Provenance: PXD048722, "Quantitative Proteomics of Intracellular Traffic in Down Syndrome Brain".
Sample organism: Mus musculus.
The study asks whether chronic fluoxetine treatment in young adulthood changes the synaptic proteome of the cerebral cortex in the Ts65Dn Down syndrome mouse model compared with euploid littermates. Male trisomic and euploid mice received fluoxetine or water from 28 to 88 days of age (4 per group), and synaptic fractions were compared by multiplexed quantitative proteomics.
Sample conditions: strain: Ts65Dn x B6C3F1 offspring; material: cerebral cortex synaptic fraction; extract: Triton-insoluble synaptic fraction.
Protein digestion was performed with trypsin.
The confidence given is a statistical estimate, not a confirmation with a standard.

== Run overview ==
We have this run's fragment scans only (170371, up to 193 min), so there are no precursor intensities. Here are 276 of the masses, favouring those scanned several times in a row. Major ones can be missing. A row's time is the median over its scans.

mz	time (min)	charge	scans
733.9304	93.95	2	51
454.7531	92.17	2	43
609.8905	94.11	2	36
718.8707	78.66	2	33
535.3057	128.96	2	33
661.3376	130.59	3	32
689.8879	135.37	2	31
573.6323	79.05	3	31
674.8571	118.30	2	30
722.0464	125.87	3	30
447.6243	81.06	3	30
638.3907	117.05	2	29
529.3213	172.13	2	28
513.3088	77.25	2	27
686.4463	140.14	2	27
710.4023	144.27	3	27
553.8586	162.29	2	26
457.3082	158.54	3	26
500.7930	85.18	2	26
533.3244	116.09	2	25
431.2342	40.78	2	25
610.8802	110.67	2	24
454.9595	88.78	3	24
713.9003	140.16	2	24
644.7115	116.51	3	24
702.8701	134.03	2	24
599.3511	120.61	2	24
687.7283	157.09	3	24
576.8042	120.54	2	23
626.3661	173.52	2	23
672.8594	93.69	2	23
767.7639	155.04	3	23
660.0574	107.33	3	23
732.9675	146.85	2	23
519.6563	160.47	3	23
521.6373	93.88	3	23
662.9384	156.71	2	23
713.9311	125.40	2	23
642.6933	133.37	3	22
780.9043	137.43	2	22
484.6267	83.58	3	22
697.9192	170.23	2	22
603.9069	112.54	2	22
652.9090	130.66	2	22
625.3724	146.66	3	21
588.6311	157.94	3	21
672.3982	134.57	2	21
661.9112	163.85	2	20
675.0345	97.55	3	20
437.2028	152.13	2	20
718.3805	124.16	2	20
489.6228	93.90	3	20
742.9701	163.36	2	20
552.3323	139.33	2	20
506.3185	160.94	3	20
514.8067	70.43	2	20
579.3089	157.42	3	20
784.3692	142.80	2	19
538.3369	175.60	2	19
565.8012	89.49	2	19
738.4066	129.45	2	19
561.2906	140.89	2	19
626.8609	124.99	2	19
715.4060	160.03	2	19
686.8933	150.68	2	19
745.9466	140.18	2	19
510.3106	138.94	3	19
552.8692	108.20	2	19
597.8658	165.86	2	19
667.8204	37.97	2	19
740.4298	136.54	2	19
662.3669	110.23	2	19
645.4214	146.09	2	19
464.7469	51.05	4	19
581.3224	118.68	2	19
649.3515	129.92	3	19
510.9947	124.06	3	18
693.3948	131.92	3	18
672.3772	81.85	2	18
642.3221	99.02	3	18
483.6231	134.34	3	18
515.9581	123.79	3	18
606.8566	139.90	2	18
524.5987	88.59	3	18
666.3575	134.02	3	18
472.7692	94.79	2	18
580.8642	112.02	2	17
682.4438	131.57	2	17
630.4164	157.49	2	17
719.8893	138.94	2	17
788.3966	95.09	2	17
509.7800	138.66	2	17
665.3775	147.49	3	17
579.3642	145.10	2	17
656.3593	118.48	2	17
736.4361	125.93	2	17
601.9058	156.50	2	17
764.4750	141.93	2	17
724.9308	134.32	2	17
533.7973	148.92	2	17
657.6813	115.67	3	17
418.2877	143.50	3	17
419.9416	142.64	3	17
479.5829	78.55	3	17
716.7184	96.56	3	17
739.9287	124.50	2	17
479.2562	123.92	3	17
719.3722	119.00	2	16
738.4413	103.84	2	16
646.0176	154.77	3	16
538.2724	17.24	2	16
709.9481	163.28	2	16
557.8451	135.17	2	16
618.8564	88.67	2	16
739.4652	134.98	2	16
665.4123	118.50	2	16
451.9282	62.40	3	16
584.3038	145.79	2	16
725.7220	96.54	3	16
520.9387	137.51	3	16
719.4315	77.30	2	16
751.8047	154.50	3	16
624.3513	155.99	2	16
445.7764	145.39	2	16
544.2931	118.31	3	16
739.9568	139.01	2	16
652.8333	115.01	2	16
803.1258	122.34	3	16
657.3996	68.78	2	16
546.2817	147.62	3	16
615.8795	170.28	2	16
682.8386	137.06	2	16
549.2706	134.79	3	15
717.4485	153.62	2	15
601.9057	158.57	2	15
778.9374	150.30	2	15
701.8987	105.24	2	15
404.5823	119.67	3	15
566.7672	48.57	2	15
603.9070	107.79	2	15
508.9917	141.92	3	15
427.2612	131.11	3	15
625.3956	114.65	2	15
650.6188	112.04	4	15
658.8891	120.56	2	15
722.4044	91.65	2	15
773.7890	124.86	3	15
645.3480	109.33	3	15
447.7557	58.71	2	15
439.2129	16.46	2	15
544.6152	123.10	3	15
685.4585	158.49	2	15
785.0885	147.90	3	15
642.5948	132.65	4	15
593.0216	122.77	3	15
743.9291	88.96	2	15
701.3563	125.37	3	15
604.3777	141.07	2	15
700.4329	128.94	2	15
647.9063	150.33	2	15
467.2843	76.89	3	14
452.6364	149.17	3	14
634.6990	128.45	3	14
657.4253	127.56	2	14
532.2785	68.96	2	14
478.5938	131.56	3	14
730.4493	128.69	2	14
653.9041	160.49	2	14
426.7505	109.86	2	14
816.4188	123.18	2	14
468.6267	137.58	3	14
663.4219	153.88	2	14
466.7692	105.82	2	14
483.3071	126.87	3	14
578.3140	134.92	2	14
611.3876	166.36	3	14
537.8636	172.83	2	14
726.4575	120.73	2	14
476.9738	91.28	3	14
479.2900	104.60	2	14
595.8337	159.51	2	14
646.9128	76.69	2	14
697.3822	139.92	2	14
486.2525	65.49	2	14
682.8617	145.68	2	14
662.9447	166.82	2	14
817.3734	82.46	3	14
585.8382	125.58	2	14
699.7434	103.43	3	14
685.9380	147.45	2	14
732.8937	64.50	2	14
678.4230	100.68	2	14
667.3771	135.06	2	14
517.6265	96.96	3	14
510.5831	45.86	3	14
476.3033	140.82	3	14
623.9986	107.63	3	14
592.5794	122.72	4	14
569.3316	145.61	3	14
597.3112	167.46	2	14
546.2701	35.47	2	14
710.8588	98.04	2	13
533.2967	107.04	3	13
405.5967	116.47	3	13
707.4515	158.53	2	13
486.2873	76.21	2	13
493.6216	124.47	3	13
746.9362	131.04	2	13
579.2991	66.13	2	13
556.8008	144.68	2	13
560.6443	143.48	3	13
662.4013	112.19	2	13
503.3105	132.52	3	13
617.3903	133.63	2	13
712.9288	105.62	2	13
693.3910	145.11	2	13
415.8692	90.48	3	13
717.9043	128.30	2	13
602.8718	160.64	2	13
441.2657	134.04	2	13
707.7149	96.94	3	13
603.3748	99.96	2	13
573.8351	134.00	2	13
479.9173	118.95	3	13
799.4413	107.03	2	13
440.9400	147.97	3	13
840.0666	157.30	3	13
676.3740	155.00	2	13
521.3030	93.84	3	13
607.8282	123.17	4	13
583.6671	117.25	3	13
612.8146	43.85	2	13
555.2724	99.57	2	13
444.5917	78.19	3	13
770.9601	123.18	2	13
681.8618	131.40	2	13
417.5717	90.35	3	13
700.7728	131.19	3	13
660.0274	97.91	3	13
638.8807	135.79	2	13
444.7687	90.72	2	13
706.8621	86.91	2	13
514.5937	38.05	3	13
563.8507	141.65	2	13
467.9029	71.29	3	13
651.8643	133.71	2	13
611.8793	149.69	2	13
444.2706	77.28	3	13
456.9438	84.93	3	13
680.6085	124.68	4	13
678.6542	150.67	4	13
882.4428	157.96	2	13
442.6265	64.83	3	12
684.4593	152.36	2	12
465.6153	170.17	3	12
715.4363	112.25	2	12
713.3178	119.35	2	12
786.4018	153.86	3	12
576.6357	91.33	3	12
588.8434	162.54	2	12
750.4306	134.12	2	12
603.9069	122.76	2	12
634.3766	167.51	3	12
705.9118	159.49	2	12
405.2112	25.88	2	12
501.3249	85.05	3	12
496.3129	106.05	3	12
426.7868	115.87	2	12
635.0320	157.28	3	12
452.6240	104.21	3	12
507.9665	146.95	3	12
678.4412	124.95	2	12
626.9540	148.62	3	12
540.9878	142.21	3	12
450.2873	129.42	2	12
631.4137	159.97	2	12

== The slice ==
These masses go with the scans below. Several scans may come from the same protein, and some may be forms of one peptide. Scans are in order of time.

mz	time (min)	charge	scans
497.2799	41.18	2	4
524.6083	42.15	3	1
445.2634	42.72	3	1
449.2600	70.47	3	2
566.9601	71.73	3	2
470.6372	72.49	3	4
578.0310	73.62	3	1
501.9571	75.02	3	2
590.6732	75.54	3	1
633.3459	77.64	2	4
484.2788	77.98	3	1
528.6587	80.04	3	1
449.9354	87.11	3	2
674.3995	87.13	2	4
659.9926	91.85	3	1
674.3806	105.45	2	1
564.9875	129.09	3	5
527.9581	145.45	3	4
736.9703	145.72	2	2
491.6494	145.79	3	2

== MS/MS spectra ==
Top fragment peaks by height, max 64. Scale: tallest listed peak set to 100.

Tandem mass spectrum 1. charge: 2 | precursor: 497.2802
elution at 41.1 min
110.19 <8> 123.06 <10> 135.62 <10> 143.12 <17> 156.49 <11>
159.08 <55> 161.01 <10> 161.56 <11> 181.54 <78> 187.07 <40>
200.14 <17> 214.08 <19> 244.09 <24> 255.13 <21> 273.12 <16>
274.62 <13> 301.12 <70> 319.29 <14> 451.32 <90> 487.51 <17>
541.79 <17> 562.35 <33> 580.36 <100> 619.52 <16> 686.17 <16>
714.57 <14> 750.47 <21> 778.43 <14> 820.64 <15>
Plausible peptides:
1. DAGGIEK[+304.2071]	near certain
Protein: Catenin delta-2 (Ctnnd2, O35927)
Fragment ions:
159.08,a2
187.07,b2
244.09,b3
273.12,a4
301.12,b4
451.32,y1
562.35,y2-H2O
580.36,y2
750.47,y4

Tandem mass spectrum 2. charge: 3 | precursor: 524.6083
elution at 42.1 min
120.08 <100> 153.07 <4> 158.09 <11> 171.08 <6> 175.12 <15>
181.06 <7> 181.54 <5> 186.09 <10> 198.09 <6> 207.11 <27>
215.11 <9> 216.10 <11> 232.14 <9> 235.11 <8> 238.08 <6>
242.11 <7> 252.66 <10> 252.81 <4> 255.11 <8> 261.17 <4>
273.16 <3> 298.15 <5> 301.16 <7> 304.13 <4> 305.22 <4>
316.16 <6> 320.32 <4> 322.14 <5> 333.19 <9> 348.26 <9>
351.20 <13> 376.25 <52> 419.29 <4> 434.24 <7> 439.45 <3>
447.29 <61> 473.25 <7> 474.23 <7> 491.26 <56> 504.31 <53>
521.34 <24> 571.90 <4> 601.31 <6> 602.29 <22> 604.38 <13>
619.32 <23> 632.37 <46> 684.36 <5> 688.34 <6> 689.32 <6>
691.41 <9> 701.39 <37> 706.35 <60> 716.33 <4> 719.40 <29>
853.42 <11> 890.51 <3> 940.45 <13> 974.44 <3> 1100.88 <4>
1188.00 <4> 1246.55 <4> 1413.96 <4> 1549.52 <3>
Plausible peptides:
1. [+304.2071]-AAGQSFSQGTTGR	near certain
Protein: Catenin delta-2 (Ctnnd2, O35927)
Fragment ions:
120.08,Imm-F
158.09,y1-NH3
175.12,y1
186.09,internal GQ
198.09,internal QS-H2O
207.11,internal SF-CO
215.11,y2-NH3
216.10,internal QS
232.14,y2
235.11,internal SF
301.16,y6-H2O++
304.13,internal SFS-H2O
305.22,intact tag
316.16,y3-NH3
322.14,internal SFS
333.19,y3
348.26,a1
376.25,b1
419.29,a2
434.24,y4
447.29,b2
473.25,y5-H2O
474.23,y5-NH3
491.26,y5
504.31,b3
601.31,y6-H2O
602.29,y6-NH3
604.38,a4
619.32,y6
632.37,b4
688.34,y7-H2O
689.32,y7-NH3
691.41,a5
701.39,b5-H2O
706.35,y7
719.40,b5
853.42,y8
940.45,y9

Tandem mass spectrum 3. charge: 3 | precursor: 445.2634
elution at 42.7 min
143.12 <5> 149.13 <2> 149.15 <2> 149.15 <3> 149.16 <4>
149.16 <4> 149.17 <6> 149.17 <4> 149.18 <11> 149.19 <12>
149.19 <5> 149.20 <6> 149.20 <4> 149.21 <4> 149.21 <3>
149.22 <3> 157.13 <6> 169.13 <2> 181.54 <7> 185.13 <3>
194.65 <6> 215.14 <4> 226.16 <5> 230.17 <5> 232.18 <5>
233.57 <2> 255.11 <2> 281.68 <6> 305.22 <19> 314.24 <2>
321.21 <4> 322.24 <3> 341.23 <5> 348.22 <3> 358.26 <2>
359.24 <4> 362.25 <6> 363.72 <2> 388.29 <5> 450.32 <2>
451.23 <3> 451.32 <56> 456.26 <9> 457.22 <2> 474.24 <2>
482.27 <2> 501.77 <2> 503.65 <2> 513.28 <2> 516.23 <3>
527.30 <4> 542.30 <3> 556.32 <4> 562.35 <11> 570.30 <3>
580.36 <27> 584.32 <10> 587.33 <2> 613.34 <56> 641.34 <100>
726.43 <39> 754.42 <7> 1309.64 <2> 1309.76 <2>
Compared with scan 1, the neutral mass is about 340.22 Da heavier. Shared peaks include that scan's y1 and y2. Moved by the same mass: that scan's b2 to 527.30 (b5 here), b3 to 584.32 (b6 here), b4 to 641.34 (b7 here).
Plausible peptides:
1. ALRDAGGIEK[+304.2071]	near certain
Protein: Catenin delta-2 (Ctnnd2, O35927)
Fragment ions:
157.13,a2
185.13,b2
226.16,y1++
281.68,y2-H2O++
305.22,intact tag
341.23,b3
451.32,y1
456.26,b4
527.30,b5
556.32,a6
562.35,y2-H2O
580.36,y2
584.32,b6
613.34,a7
641.34,b7
726.43,a8
754.42,b8

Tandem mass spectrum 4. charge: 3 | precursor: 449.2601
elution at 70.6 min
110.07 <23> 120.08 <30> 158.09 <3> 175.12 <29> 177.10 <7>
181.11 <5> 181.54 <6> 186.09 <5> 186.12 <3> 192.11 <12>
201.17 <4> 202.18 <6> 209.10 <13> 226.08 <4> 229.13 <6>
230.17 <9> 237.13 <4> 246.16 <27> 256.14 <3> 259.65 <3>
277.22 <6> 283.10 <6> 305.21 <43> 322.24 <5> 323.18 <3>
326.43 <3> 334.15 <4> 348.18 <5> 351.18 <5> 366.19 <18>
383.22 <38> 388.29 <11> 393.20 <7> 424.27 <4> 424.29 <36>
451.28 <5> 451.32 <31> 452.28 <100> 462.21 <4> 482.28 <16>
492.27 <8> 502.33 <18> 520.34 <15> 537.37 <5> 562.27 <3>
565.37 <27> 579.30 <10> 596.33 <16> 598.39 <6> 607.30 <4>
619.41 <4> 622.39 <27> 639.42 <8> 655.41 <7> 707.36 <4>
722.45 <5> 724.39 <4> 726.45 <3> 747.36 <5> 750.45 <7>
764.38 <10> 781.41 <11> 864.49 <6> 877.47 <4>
Plausible peptides:
1. [+304.2071]-FLGQNVHAR	near certain
Protein: Inositol polyphosphate-4-phosphatase type I A (Inpp4a, Q9EPW0)
Fragment ions:
110.07,Imm-H
120.08,Imm-F
158.09,y1-NH3
175.12,y1
181.11,internal HA-CO
186.09,internal GQ
192.11,y3++
209.10,internal HA
229.13,y2-NH3
237.13,internal VH
246.16,y2
305.21,intact tag
351.18,internal NVH
366.19,y3-NH3
383.22,y3
424.29,a1
452.28,b1
482.28,y4
537.37,a2
565.37,b2
579.30,y5-NH3
596.33,y5
622.39,b3
707.36,y6-NH3
722.45,a4
724.39,y6
750.45,b4
764.38,y7-NH3
781.41,y7
864.49,b5
877.47,y8-NH3

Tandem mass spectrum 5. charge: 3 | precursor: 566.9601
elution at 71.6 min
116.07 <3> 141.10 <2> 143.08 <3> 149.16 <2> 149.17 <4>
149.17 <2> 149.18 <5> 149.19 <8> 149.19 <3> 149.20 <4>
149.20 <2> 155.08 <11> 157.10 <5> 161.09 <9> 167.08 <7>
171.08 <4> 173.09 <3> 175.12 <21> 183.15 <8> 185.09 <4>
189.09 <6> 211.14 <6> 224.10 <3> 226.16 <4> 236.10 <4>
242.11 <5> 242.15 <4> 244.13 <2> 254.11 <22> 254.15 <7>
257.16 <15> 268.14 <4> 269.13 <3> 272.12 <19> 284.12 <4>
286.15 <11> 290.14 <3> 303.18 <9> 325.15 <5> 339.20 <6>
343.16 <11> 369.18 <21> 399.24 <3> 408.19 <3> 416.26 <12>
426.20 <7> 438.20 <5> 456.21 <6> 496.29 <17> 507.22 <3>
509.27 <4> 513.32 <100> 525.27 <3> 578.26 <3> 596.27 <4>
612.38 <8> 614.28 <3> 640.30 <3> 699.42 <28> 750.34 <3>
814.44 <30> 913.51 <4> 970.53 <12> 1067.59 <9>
Plausible peptides:
1. TSTAPSSPGVDSVPLQR	near certain
Protein: Catenin delta-2 (Ctnnd2, O35927)
Fragment ions:
155.08,internal PG
157.10,internal GV
161.09,a2
167.08,internal PS-H2O
171.08,b2-H2O
173.09,internal TA
175.12,y1
183.15,internal PL-CO
185.09,internal PS
189.09,b2
211.14,internal PL
224.10,internal SPG-H2O
242.11,internal SPG
242.15,internal LQ
254.15,internal PGV
257.16,y4++
272.12,b3-H2O
286.15,y2-NH3
290.14,b3
303.18,y2
339.20,internal PLQ
343.16,b4-H2O
369.18,internal PSSP
399.24,y3-NH3
416.26,y3
426.20,internal PSSPG
456.21,internal PGVDS
496.29,y4-NH3
513.32,y4
525.27,internal PSSPGV
612.38,y5
614.28,b7-H2O
699.42,y6
814.44,y7
913.51,y8
970.53,y9
1067.59,y10

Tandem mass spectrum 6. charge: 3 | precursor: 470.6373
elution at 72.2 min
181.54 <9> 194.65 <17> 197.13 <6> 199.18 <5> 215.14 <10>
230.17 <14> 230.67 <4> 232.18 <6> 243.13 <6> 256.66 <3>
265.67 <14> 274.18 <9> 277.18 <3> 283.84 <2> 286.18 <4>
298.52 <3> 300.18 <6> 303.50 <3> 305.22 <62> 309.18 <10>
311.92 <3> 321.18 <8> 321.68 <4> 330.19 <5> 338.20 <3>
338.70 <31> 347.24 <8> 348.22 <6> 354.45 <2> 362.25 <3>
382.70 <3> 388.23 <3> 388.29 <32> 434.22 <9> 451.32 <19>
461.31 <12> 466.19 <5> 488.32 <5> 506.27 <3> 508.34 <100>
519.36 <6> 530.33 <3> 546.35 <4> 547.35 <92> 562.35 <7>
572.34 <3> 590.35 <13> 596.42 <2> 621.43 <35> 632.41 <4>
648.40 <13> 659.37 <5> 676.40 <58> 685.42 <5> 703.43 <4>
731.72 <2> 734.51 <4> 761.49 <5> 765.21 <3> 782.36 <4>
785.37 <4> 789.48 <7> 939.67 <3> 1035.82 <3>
Plausible peptides:
1. NK[+304.2071]ELIGK[+304.2071]	very likely
Protein: Catenin delta-2 (Ctnnd2, O35927) (or a close relative)
Fragment ions:
215.14,internal EL-CO
243.13,internal EL
265.67,b2-NH3++
274.18,b2++
305.22,intact tag
330.19,b3-NH3++
338.70,b3++
451.32,y1
508.34,y2
519.36,a2
530.33,b2-NH3
547.35,b2
562.35,internal K[+304.2071]E
621.43,y3
648.40,a3
659.37,b3-NH3
676.40,b3
734.51,y4
761.49,a4
789.48,b4

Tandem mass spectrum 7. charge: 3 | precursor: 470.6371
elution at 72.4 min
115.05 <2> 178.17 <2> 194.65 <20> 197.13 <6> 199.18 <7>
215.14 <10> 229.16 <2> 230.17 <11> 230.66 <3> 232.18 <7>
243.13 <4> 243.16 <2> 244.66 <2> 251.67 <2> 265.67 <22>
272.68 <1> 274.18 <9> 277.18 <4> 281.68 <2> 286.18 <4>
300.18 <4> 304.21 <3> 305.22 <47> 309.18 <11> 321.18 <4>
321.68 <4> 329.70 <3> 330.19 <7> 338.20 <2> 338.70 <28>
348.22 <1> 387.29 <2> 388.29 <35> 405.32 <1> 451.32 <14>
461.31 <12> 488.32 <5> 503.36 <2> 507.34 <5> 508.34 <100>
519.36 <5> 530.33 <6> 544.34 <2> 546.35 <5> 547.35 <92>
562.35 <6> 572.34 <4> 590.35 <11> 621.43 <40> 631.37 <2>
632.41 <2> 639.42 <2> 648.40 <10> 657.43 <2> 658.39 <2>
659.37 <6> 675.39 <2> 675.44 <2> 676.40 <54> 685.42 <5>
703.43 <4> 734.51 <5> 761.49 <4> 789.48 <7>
Same precursor as scan 6 and at about the same time. Recurring here: that scan's b2++, b3, b3++, b4, y1, y2, y3 and y4.
Plausible peptides:
1. NK[+304.2071]ELIGK[+304.2071]	very likely
Protein: Catenin delta-2 (Ctnnd2, O35927) (or a close relative)
Fragment ions:
215.14,internal EL-CO
243.13,internal EL
265.67,b2-NH3++
274.18,b2++
305.22,intact tag
329.70,b3-H2O++
330.19,b3-NH3++
338.70,b3++
451.32,y1
508.34,y2
519.36,a2
530.33,b2-NH3
544.34,internal K[+304.2071]E-H2O
547.35,b2
562.35,internal K[+304.2071]E
621.43,y3
648.40,a3
657.43,internal K[+304.2071]EL-H2O
658.39,b3-H2O
659.37,b3-NH3
675.44,internal K[+304.2071]EL
676.40,b3
734.51,y4
761.49,a4
789.48,b4

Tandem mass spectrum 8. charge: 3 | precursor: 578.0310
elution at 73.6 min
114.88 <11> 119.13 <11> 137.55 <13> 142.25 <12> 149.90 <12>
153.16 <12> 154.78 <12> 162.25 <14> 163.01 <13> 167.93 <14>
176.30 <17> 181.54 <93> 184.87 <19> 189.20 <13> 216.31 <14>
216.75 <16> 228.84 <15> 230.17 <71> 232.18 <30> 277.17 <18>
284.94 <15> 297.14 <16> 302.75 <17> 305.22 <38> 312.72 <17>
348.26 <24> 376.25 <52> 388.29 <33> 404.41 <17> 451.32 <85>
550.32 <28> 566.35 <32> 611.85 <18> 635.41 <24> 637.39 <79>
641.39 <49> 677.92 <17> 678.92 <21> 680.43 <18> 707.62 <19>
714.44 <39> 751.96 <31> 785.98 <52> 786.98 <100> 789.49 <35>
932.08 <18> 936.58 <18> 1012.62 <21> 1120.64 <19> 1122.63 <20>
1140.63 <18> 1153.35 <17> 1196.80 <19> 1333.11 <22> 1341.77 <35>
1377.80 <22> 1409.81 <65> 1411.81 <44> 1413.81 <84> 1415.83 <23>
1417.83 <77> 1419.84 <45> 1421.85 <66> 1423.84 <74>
Plausible peptides:
1. [+304.2071]-ASSLK[+304.2071]ADK[+304.2071]	near certain
Protein: Inositol polyphosphate-4-phosphatase type I A (Inpp4a, Q9EPW0)
Fragment ions:
305.22,intact tag
348.26,a1
376.25,b1
451.32,y1
550.32,b3
566.35,y2
635.41,y6++
637.39,y3
641.39,b7++
678.92,y7++

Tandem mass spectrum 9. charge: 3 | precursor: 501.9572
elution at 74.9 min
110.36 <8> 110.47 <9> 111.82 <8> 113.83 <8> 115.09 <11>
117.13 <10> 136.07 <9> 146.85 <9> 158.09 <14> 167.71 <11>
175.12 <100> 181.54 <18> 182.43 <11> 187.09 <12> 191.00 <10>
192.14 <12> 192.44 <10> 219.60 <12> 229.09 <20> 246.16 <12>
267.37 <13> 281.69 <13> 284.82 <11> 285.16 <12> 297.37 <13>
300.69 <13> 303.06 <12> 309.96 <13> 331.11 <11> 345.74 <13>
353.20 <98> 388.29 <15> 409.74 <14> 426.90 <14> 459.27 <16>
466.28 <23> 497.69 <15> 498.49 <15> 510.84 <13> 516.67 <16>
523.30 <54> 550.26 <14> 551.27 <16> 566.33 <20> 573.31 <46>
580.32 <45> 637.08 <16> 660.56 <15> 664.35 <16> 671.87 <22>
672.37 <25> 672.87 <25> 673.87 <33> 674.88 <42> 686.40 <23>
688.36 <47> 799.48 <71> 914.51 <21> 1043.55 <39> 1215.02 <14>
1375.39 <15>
Plausible peptides:
1. [+304.2071]-REDLLNNVAR	near certain
Protein: 4-aminobutyrate aminotransferase, mitochondrial (Abat, P61922)
Fragment ions:
158.09,y1-NH3
175.12,y1
229.09,internal NN
246.16,y2
285.16,internal NVA
353.20,b3++
409.74,b4++
459.27,y4
466.28,b5++
523.30,b6++
573.31,y5
580.32,b7++
686.40,y6
688.36,b3-NH3
799.48,y7
914.51,y8
1043.55,y9

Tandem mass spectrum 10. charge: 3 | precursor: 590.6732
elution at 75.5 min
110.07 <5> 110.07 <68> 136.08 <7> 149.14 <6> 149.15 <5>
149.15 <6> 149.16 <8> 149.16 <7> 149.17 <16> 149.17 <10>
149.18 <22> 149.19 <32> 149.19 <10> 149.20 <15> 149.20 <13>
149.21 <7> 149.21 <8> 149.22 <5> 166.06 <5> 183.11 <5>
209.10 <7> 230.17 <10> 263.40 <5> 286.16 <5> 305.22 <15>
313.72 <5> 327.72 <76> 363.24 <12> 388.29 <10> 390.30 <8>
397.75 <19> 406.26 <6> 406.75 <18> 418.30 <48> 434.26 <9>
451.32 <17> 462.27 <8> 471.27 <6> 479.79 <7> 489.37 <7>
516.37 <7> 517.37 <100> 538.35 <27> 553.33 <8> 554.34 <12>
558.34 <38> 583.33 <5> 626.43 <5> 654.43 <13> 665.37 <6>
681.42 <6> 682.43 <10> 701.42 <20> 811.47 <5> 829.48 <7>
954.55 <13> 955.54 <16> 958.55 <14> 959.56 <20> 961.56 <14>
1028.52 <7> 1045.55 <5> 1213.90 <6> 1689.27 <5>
Plausible peptides:
1. [+304.2071]-LVHASEQYSK[+304.2071]	near certain
Protein: Catenin delta-2 (Ctnnd2, O35927)
Fragment ions:
110.07,Imm-H
136.08,Imm-Y
209.10,internal HA
305.22,intact tag
327.72,b3++
363.24,b4++
390.30,a1
397.75,b5-H2O++
406.75,b5++
418.30,b1
451.32,y1
462.27,b6-H2O++
471.27,b6++
489.37,a2
517.37,b2
538.35,y2
626.43,a3
654.43,b3
701.42,y3
811.47,y4-H2O
829.48,y4
1028.52,y6-NH3
1045.55,y6

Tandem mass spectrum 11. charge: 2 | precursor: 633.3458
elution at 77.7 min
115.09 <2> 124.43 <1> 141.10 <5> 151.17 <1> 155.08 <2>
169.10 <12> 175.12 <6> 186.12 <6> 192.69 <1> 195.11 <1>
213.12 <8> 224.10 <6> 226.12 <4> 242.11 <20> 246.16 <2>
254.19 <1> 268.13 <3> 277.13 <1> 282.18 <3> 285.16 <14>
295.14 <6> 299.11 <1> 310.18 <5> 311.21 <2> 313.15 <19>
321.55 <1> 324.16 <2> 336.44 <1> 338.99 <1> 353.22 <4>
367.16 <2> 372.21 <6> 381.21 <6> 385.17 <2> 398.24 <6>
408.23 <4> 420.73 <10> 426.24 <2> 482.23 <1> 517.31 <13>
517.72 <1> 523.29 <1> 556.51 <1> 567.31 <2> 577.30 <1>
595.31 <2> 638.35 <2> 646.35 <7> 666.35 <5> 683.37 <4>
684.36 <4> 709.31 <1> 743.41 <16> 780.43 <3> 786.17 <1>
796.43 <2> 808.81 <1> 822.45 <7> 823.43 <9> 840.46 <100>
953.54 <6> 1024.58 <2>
Plausible peptides:
1. SGPALPPEGTLAR	near certain
Protein: Catenin delta-2 (Ctnnd2, O35927)
Fragment ions:
141.10,internal PA-CO
155.08,internal GP
169.10,internal PA
175.12,y1
195.11,internal PP
224.10,b3-H2O
226.12,internal GPA
242.11,b3
246.16,y2
282.18,internal PAL
285.16,a4
295.14,b4-H2O
313.15,b4
324.16,internal PPE
372.21,y7++
385.17,internal PEGT
398.24,a5
408.23,b5-H2O
420.73,y8++
426.24,b5
482.23,internal PPEGT
517.31,y5
523.29,b6
595.31,internal PPEGTL
646.35,y6
743.41,y7
822.45,y8-H2O
823.43,y8-NH3
840.46,y8
953.54,y9
1024.58,y10

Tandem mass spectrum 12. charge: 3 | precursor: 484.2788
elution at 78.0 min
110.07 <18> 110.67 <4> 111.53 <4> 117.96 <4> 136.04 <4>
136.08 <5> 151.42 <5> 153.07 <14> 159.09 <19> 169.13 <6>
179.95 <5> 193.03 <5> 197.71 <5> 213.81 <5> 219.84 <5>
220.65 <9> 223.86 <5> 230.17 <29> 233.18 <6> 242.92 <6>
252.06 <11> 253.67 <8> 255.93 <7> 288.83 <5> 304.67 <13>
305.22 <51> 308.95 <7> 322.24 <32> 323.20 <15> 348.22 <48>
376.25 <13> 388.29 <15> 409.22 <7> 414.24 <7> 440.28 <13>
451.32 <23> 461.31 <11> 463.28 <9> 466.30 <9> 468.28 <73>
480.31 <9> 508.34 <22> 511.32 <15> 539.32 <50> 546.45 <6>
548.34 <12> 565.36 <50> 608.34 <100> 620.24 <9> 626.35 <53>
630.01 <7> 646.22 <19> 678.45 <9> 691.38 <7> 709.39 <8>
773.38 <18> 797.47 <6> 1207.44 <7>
Plausible peptides:
1. [+304.2071]-YASM[+15.9949]INK[+304.2071]	near certain
Protein: NADH dehydrogenase [ubiquinone] 1 alpha subcomplex subunit 3 (Ndufa3, Q9CQ91)
Fragment ions:
136.08,Imm-Y
305.22,intact tag
440.28,a1
451.32,y1
468.28,b1
511.32,a2
539.32,b2
548.34,y2-NH3
565.36,y2
608.34,b3-H2O
626.35,b3
678.45,y3
709.39,b4-CH4SO
773.38,b4

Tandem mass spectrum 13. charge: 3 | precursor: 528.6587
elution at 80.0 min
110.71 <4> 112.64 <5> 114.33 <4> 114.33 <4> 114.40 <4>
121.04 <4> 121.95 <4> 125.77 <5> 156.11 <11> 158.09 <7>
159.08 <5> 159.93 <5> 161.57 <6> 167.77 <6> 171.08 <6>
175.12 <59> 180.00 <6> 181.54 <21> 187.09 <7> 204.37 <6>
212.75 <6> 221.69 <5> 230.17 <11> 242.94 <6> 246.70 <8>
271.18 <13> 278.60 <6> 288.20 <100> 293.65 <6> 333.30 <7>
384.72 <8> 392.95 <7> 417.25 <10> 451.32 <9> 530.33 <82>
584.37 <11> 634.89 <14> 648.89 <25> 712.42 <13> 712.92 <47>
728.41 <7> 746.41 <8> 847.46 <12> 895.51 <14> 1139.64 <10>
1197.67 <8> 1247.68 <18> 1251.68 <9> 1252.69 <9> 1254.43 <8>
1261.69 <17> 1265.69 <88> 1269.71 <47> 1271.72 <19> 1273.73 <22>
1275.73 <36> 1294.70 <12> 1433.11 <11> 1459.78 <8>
Plausible peptides:
1. [+304.2071]-K[+304.2071]TTDLEIR	near certain
Protein: Catenin delta-2 (Ctnnd2, O35927)
Fragment ions:
158.09,y1-NH3
175.12,y1
271.18,y2-NH3
288.20,y2
417.25,y3
530.33,y4
584.37,b5++
648.89,b6++
746.41,y6
847.46,y7

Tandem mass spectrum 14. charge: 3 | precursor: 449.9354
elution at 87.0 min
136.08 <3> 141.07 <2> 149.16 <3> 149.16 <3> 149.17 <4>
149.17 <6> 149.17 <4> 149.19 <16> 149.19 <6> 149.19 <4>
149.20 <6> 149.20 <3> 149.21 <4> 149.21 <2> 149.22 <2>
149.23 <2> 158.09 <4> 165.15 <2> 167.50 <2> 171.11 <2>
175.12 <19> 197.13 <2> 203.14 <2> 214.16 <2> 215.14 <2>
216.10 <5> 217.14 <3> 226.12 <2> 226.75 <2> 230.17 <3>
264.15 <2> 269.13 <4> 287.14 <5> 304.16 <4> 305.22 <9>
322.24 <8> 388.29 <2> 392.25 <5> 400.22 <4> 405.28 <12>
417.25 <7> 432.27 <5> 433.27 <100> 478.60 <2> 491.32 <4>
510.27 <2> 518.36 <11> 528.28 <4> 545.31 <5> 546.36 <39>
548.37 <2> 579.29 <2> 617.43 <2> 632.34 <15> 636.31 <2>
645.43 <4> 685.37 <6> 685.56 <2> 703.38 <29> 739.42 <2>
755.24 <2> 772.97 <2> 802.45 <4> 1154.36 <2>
Plausible peptides:
1. [+304.2071]-QIVASQLER	near certain
Protein: Catenin delta-2 (Ctnnd2, O35927) (or a close relative)
Fragment ions:
158.09,y1-NH3
171.11,internal VA
175.12,y1
216.10,internal SQ
264.15,y4-H2O++
287.14,y2-NH3
304.16,y2
305.22,intact tag
400.22,y3-NH3
405.28,a1
417.25,y3
433.27,b1
518.36,a2
528.28,y4-NH3
545.31,y4
546.36,b2
617.43,a3
632.34,y5
645.43,b3
685.37,y6-H2O
703.38,y6
802.45,y7

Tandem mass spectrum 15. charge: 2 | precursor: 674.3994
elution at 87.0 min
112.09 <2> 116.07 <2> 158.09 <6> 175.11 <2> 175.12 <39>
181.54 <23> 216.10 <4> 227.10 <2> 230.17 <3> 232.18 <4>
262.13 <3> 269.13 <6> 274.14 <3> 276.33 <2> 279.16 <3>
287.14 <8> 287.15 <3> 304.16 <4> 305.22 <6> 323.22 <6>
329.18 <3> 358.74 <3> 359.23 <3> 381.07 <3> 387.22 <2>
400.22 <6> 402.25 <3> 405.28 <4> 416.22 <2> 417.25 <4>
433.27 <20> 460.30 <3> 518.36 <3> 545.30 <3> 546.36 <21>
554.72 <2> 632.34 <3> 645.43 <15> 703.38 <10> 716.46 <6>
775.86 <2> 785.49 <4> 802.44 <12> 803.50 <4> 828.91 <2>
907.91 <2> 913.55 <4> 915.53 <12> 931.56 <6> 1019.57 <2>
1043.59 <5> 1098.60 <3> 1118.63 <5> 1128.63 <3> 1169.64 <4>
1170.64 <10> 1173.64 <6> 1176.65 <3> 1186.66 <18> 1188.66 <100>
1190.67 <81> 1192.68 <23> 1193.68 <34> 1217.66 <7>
Same neutral mass as scan 14, in a different charge state and at about the same time. Recurring here: scan 14's b3, y1, y2, y3, y4, y5, y6 and y7.
Plausible peptides:
1. [+304.2071]-QIVASQLER	near certain
Protein: Catenin delta-2 (Ctnnd2, O35927) (or a close relative)
Fragment ions:
112.09,Imm-R-NH3
158.09,y1-NH3
175.12,y1
287.14,y2-NH3
304.16,y2
305.22,intact tag
329.18,internal SQL
400.22,y3-NH3
405.28,a1
417.25,y3
433.27,b1
518.36,a2
545.30,y4
546.36,b2
632.34,y5
645.43,b3
703.38,y6
716.46,b4
785.49,b5-H2O
802.44,y7
803.50,b5
913.55,b6-H2O
915.53,y8
931.56,b6

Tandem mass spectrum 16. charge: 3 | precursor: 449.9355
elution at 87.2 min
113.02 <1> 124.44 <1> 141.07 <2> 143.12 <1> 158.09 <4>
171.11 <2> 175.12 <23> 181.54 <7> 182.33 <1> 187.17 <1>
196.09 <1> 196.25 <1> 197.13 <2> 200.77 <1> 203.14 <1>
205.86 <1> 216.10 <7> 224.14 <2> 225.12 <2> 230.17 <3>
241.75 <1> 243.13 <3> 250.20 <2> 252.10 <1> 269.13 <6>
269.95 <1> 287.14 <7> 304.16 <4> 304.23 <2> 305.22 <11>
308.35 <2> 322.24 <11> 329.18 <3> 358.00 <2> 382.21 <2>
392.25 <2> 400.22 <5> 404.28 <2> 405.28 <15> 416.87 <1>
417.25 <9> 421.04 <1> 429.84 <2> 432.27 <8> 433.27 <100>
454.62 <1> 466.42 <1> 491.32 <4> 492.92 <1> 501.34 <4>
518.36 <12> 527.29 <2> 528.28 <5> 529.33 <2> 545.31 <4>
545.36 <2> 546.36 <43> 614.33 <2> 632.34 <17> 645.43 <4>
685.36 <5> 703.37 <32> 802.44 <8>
The same precursor as scan 14 and at about the same time. Recurring here: scan 14's b3, y1, y2, y3, y4, y5, y6 and y7.
Plausible peptides:
1. [+304.2071]-QIVASQLER	near certain
Protein: Catenin delta-2 (Ctnnd2, O35927) (or a close relative)
Fragment ions:
143.12,internal VA-CO
158.09,y1-NH3
171.11,internal VA
175.12,y1
216.10,internal SQ
225.12,internal LE-H2O
243.13,internal LE
287.14,y2-NH3
304.16,y2
305.22,intact tag
329.18,internal SQL
400.22,y3-NH3
405.28,a1
417.25,y3
433.27,b1
518.36,a2
527.29,y4-H2O
528.28,y4-NH3
529.33,b2-NH3
545.31,y4
546.36,b2
614.33,y5-H2O
632.34,y5
645.43,b3
685.36,y6-H2O
703.37,y6
802.44,y7

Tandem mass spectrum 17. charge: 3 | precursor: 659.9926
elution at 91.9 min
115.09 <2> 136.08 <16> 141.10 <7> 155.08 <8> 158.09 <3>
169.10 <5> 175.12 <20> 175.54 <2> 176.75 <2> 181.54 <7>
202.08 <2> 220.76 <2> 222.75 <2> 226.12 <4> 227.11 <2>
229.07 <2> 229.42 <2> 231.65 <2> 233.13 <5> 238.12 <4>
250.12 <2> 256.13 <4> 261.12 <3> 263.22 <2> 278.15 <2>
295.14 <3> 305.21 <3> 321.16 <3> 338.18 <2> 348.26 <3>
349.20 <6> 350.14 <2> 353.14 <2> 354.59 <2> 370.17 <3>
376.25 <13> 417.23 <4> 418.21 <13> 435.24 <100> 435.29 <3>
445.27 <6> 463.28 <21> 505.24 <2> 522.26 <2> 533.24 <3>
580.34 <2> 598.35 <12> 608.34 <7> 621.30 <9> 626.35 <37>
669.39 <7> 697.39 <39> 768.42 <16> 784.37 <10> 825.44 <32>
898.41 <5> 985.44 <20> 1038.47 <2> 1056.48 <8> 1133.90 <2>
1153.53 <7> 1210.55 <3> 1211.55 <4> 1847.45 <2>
Plausible peptides:
1. [+304.2071]-ASYAAGPASNYADPYR	near certain
Protein: Catenin delta-2 (Ctnnd2, O35927)
Fragment ions:
136.08,Imm-Y
141.10,internal PA-CO
155.08,internal GP
158.09,y1-NH3
169.10,internal PA
175.12,y1
202.08,internal SN
226.12,internal AGP
233.13,internal PY-CO
238.12,internal PAS-H2O
256.13,internal PAS
261.12,internal PY
305.21,intact tag
321.16,y2-NH3
338.18,y2
348.26,a1
350.14,internal YAD
370.17,internal PASN
376.25,b1
417.23,y3-H2O
418.21,y3-NH3
435.24,y3
435.29,a2
445.27,b2-H2O
463.28,b2
533.24,y4-NH3
598.35,a3
608.34,b3-H2O
621.30,y5
626.35,b3
669.39,a4
697.39,b4
768.42,b5
784.37,y6
825.44,b6
898.41,y7
985.44,y8
1038.47,y9-H2O
1056.48,y9
1153.53,y10
1210.55,y11

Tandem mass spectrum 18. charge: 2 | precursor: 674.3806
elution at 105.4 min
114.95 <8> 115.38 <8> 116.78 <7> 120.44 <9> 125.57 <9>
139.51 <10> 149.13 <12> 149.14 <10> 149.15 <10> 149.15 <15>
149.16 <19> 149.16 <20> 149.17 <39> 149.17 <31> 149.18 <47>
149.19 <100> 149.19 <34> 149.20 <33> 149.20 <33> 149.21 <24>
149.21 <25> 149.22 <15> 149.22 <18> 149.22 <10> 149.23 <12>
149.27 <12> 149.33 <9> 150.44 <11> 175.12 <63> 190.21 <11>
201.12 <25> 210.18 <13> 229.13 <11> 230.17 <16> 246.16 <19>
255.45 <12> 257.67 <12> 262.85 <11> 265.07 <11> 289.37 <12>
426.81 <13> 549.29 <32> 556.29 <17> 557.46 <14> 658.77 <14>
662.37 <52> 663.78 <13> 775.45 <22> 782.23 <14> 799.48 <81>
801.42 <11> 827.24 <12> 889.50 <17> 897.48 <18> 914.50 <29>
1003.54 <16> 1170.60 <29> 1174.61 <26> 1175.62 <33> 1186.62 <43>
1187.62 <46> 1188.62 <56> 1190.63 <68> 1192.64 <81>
Against scan 9, this peptide measures about 156.10 Da lighter. Shared peaks include that scan's y1, y2, y7 and y8.
Plausible peptides:
1. [+304.2071]-EDLLNNVAR	near certain
Protein: 4-aminobutyrate aminotransferase, mitochondrial (Abat, P61922)
Fragment ions:
175.12,y1
229.13,y2-NH3
246.16,y2
549.29,b2
556.29,y5-NH3
662.37,b3
775.45,b4
799.48,y7
889.50,b5
897.48,y8-NH3
914.50,y8
1003.54,b6

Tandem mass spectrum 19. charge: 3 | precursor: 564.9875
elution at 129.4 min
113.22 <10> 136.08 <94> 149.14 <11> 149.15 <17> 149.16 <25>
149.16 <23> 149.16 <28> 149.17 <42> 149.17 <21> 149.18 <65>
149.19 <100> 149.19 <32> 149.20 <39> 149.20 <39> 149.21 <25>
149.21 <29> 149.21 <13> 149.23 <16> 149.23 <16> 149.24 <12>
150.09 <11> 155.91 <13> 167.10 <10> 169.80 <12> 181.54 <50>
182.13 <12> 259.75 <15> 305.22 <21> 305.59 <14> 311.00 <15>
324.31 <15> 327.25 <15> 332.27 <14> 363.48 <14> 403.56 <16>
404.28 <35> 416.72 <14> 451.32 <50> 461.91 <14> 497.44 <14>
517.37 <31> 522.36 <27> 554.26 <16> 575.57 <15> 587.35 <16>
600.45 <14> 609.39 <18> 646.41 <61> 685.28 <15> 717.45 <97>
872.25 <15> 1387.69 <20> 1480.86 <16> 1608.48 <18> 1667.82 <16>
Plausible peptides:
1. [+304.2071]-VIEAYCTSAK[+304.2071]	near certain
Protein: Rho guanine nucleotide exchange factor 7 (Arhgef7, Q9ES28)
Fragment ions:
136.08,Imm-Y
305.22,intact tag
404.28,b1
451.32,y1
517.37,b2
522.36,y2
609.39,y3
646.41,b3
717.45,b4

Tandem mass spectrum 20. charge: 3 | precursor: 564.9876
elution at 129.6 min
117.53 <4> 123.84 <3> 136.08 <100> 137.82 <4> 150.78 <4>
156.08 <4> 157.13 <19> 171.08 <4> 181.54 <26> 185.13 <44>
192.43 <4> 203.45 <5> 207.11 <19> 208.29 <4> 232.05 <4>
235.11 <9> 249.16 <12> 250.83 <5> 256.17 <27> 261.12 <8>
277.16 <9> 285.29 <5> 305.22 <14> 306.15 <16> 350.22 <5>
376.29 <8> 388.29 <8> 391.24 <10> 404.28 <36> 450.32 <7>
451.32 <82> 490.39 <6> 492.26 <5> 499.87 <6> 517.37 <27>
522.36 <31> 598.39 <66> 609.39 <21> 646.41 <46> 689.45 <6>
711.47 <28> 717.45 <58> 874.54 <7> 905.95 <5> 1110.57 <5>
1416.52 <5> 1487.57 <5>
The same precursor as scan 19 and at about the same time. Recurring here: scan 19's b1, b2, b3, b4, y1, y2 and y3.
Plausible peptides:
1. [+304.2071]-VIEAYCTSAK[+304.2071]	near certain
Protein: Rho guanine nucleotide exchange factor 7 (Arhgef7, Q9ES28)
Fragment ions:
136.08,Imm-Y
207.11,internal AY-CO
235.11,internal AY
305.22,intact tag
376.29,a1
404.28,b1
451.32,y1
517.37,b2
522.36,y2
609.39,y3
646.41,b3
689.45,a4
717.45,b4

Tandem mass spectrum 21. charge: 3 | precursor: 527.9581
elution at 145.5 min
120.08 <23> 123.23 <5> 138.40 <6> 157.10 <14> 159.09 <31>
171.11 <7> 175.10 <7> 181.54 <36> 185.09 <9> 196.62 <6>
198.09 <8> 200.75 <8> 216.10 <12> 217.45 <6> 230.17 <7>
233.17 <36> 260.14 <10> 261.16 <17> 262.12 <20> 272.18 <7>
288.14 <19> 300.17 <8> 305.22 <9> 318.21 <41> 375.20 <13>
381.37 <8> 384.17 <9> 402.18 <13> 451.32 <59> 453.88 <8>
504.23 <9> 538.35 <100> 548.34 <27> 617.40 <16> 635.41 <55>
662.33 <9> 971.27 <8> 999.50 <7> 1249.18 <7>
Plausible peptides:
1. IFNTWLGDPSK[+304.2071]	near certain
Protein: 4-aminobutyrate aminotransferase, mitochondrial (Abat, P61922)
Fragment ions:
120.08,Imm-F
157.10,internal PS-CO
159.09,Imm-W
171.11,internal LG
185.09,internal PS
198.09,internal NT-H2O
216.10,internal NT
233.17,a2
260.14,internal TW-CO
261.16,b2
262.12,internal FN
272.18,internal WL-CO
288.14,internal TW
300.17,internal WL
305.22,intact tag
318.21,y3++
375.20,b3
384.17,internal NTW-H2O
402.18,internal NTW
451.32,y1
538.35,y2
617.40,y3-H2O
635.41,y3
662.33,b5

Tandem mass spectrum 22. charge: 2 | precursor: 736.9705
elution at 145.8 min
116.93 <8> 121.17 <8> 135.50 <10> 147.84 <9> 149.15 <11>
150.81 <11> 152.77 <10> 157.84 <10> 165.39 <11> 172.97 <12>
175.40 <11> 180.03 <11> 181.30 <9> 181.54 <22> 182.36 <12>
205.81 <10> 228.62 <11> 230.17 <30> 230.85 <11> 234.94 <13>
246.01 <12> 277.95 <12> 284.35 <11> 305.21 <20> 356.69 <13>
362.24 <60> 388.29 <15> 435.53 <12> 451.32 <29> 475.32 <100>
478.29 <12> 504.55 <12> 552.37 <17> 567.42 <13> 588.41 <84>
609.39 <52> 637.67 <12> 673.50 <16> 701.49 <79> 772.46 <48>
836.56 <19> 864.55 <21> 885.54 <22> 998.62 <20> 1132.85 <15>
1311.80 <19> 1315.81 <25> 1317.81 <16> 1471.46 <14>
Plausible peptides:
1. [+304.2071]-GILLYGTK[+304.2071]	near certain
Protein: Very long-chain specific acyl-CoA dehydrogenase, mitochondrial (Acadvl, P50544)
Fragment ions:
305.21,intact tag
362.24,b1
451.32,y1
475.32,b2
552.37,y2
588.41,b3
609.39,y3
673.50,a4
701.49,b4
772.46,y4
836.56,a5
864.55,b5
885.54,y5
998.62,y6

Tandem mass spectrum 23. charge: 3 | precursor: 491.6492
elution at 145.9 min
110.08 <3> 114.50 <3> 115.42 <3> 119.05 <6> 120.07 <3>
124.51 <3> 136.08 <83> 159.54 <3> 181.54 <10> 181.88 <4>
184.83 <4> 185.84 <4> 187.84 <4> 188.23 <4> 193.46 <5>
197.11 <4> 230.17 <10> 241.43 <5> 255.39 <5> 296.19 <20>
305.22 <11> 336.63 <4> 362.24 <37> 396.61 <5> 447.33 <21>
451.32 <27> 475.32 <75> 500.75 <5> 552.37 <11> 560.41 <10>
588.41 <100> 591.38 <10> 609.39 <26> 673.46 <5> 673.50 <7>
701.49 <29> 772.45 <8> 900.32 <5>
Same neutral mass as scan 22, in a different charge state and at about the same time. Recurring here: scan 22's b1, b2, b3, b4, y1, y2, y3 and y4.
Plausible peptides:
1. [+304.2071]-GILLYGTK[+304.2071]	near certain
Protein: Very long-chain specific acyl-CoA dehydrogenase, mitochondrial (Acadvl, P50544)
Fragment ions:
136.08,Imm-Y
296.19,y3-H2O++
305.22,intact tag
362.24,b1
447.33,a2
451.32,y1
475.32,b2
552.37,y2
560.41,a3
588.41,b3
591.38,y3-H2O
609.39,y3
673.50,a4
701.49,b4
772.45,y4

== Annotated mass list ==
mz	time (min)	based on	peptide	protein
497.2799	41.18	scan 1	DAGGIEK[+304.2071]	Ctnnd2
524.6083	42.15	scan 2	[+304.2071]-AAGQSFSQGTTGR	Ctnnd2
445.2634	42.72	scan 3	ALRDAGGIEK[+304.2071]	Ctnnd2
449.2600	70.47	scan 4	[+304.2071]-FLGQNVHAR	Inpp4a
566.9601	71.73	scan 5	TSTAPSSPGVDSVPLQR	Ctnnd2
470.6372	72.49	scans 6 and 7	NK[+304.2071]ELIGK[+304.2071]	Ctnnd2 (or a close relative)
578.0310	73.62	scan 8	[+304.2071]-ASSLK[+304.2071]ADK[+304.2071]	Inpp4a
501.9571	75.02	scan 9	[+304.2071]-REDLLNNVAR	Abat
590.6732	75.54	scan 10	[+304.2071]-LVHASEQYSK[+304.2071]	Ctnnd2
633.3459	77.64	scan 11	SGPALPPEGTLAR	Ctnnd2
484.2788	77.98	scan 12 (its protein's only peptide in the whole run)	[+304.2071]-YASM[+15.9949]INK[+304.2071]	Ndufa3 (rests on one peptide)
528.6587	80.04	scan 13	[+304.2071]-K[+304.2071]TTDLEIR	Ctnnd2
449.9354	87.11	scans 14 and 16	[+304.2071]-QIVASQLER	Ctnnd2 (or a close relative)
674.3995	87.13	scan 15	[+304.2071]-QIVASQLER	Ctnnd2 (or a close relative)
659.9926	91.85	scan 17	[+304.2071]-ASYAAGPASNYADPYR	Ctnnd2
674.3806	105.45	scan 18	[+304.2071]-EDLLNNVAR	Abat
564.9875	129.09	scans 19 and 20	[+304.2071]-VIEAYCTSAK[+304.2071]	Arhgef7
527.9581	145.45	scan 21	IFNTWLGDPSK[+304.2071]	Abat
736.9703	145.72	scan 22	[+304.2071]-GILLYGTK[+304.2071]	Acadvl
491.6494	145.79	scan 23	[+304.2071]-GILLYGTK[+304.2071]	Acadvl

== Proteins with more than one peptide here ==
- Scans 1, 2, 3, 5, 6, 7, 10, 11, 13, 14, 15, 16 and 17: 10 peptides of Catenin delta-2 (Ctnnd2, O35927). These scans cover residues 74-82, 197-209, 362-371, 452-468, 486-501, 516-528, 644-651, 947-953 and 1002-1011 of its 1247 residues. 2 of the peptides could also come from a close relative.
- Scans 4 and 8: 2 peptides of Inositol polyphosphate-4-phosphatase type I A (Inpp4a, Q9EPW0). These scans cover residues 322-329 and 823-831 of its 939 residues.
- Scans 9, 18 and 21: 3 peptides of 4-aminobutyrate aminotransferase, mitochondrial (Abat, P61922). These scans cover residues 378-388 and 401-410 of its 500 residues.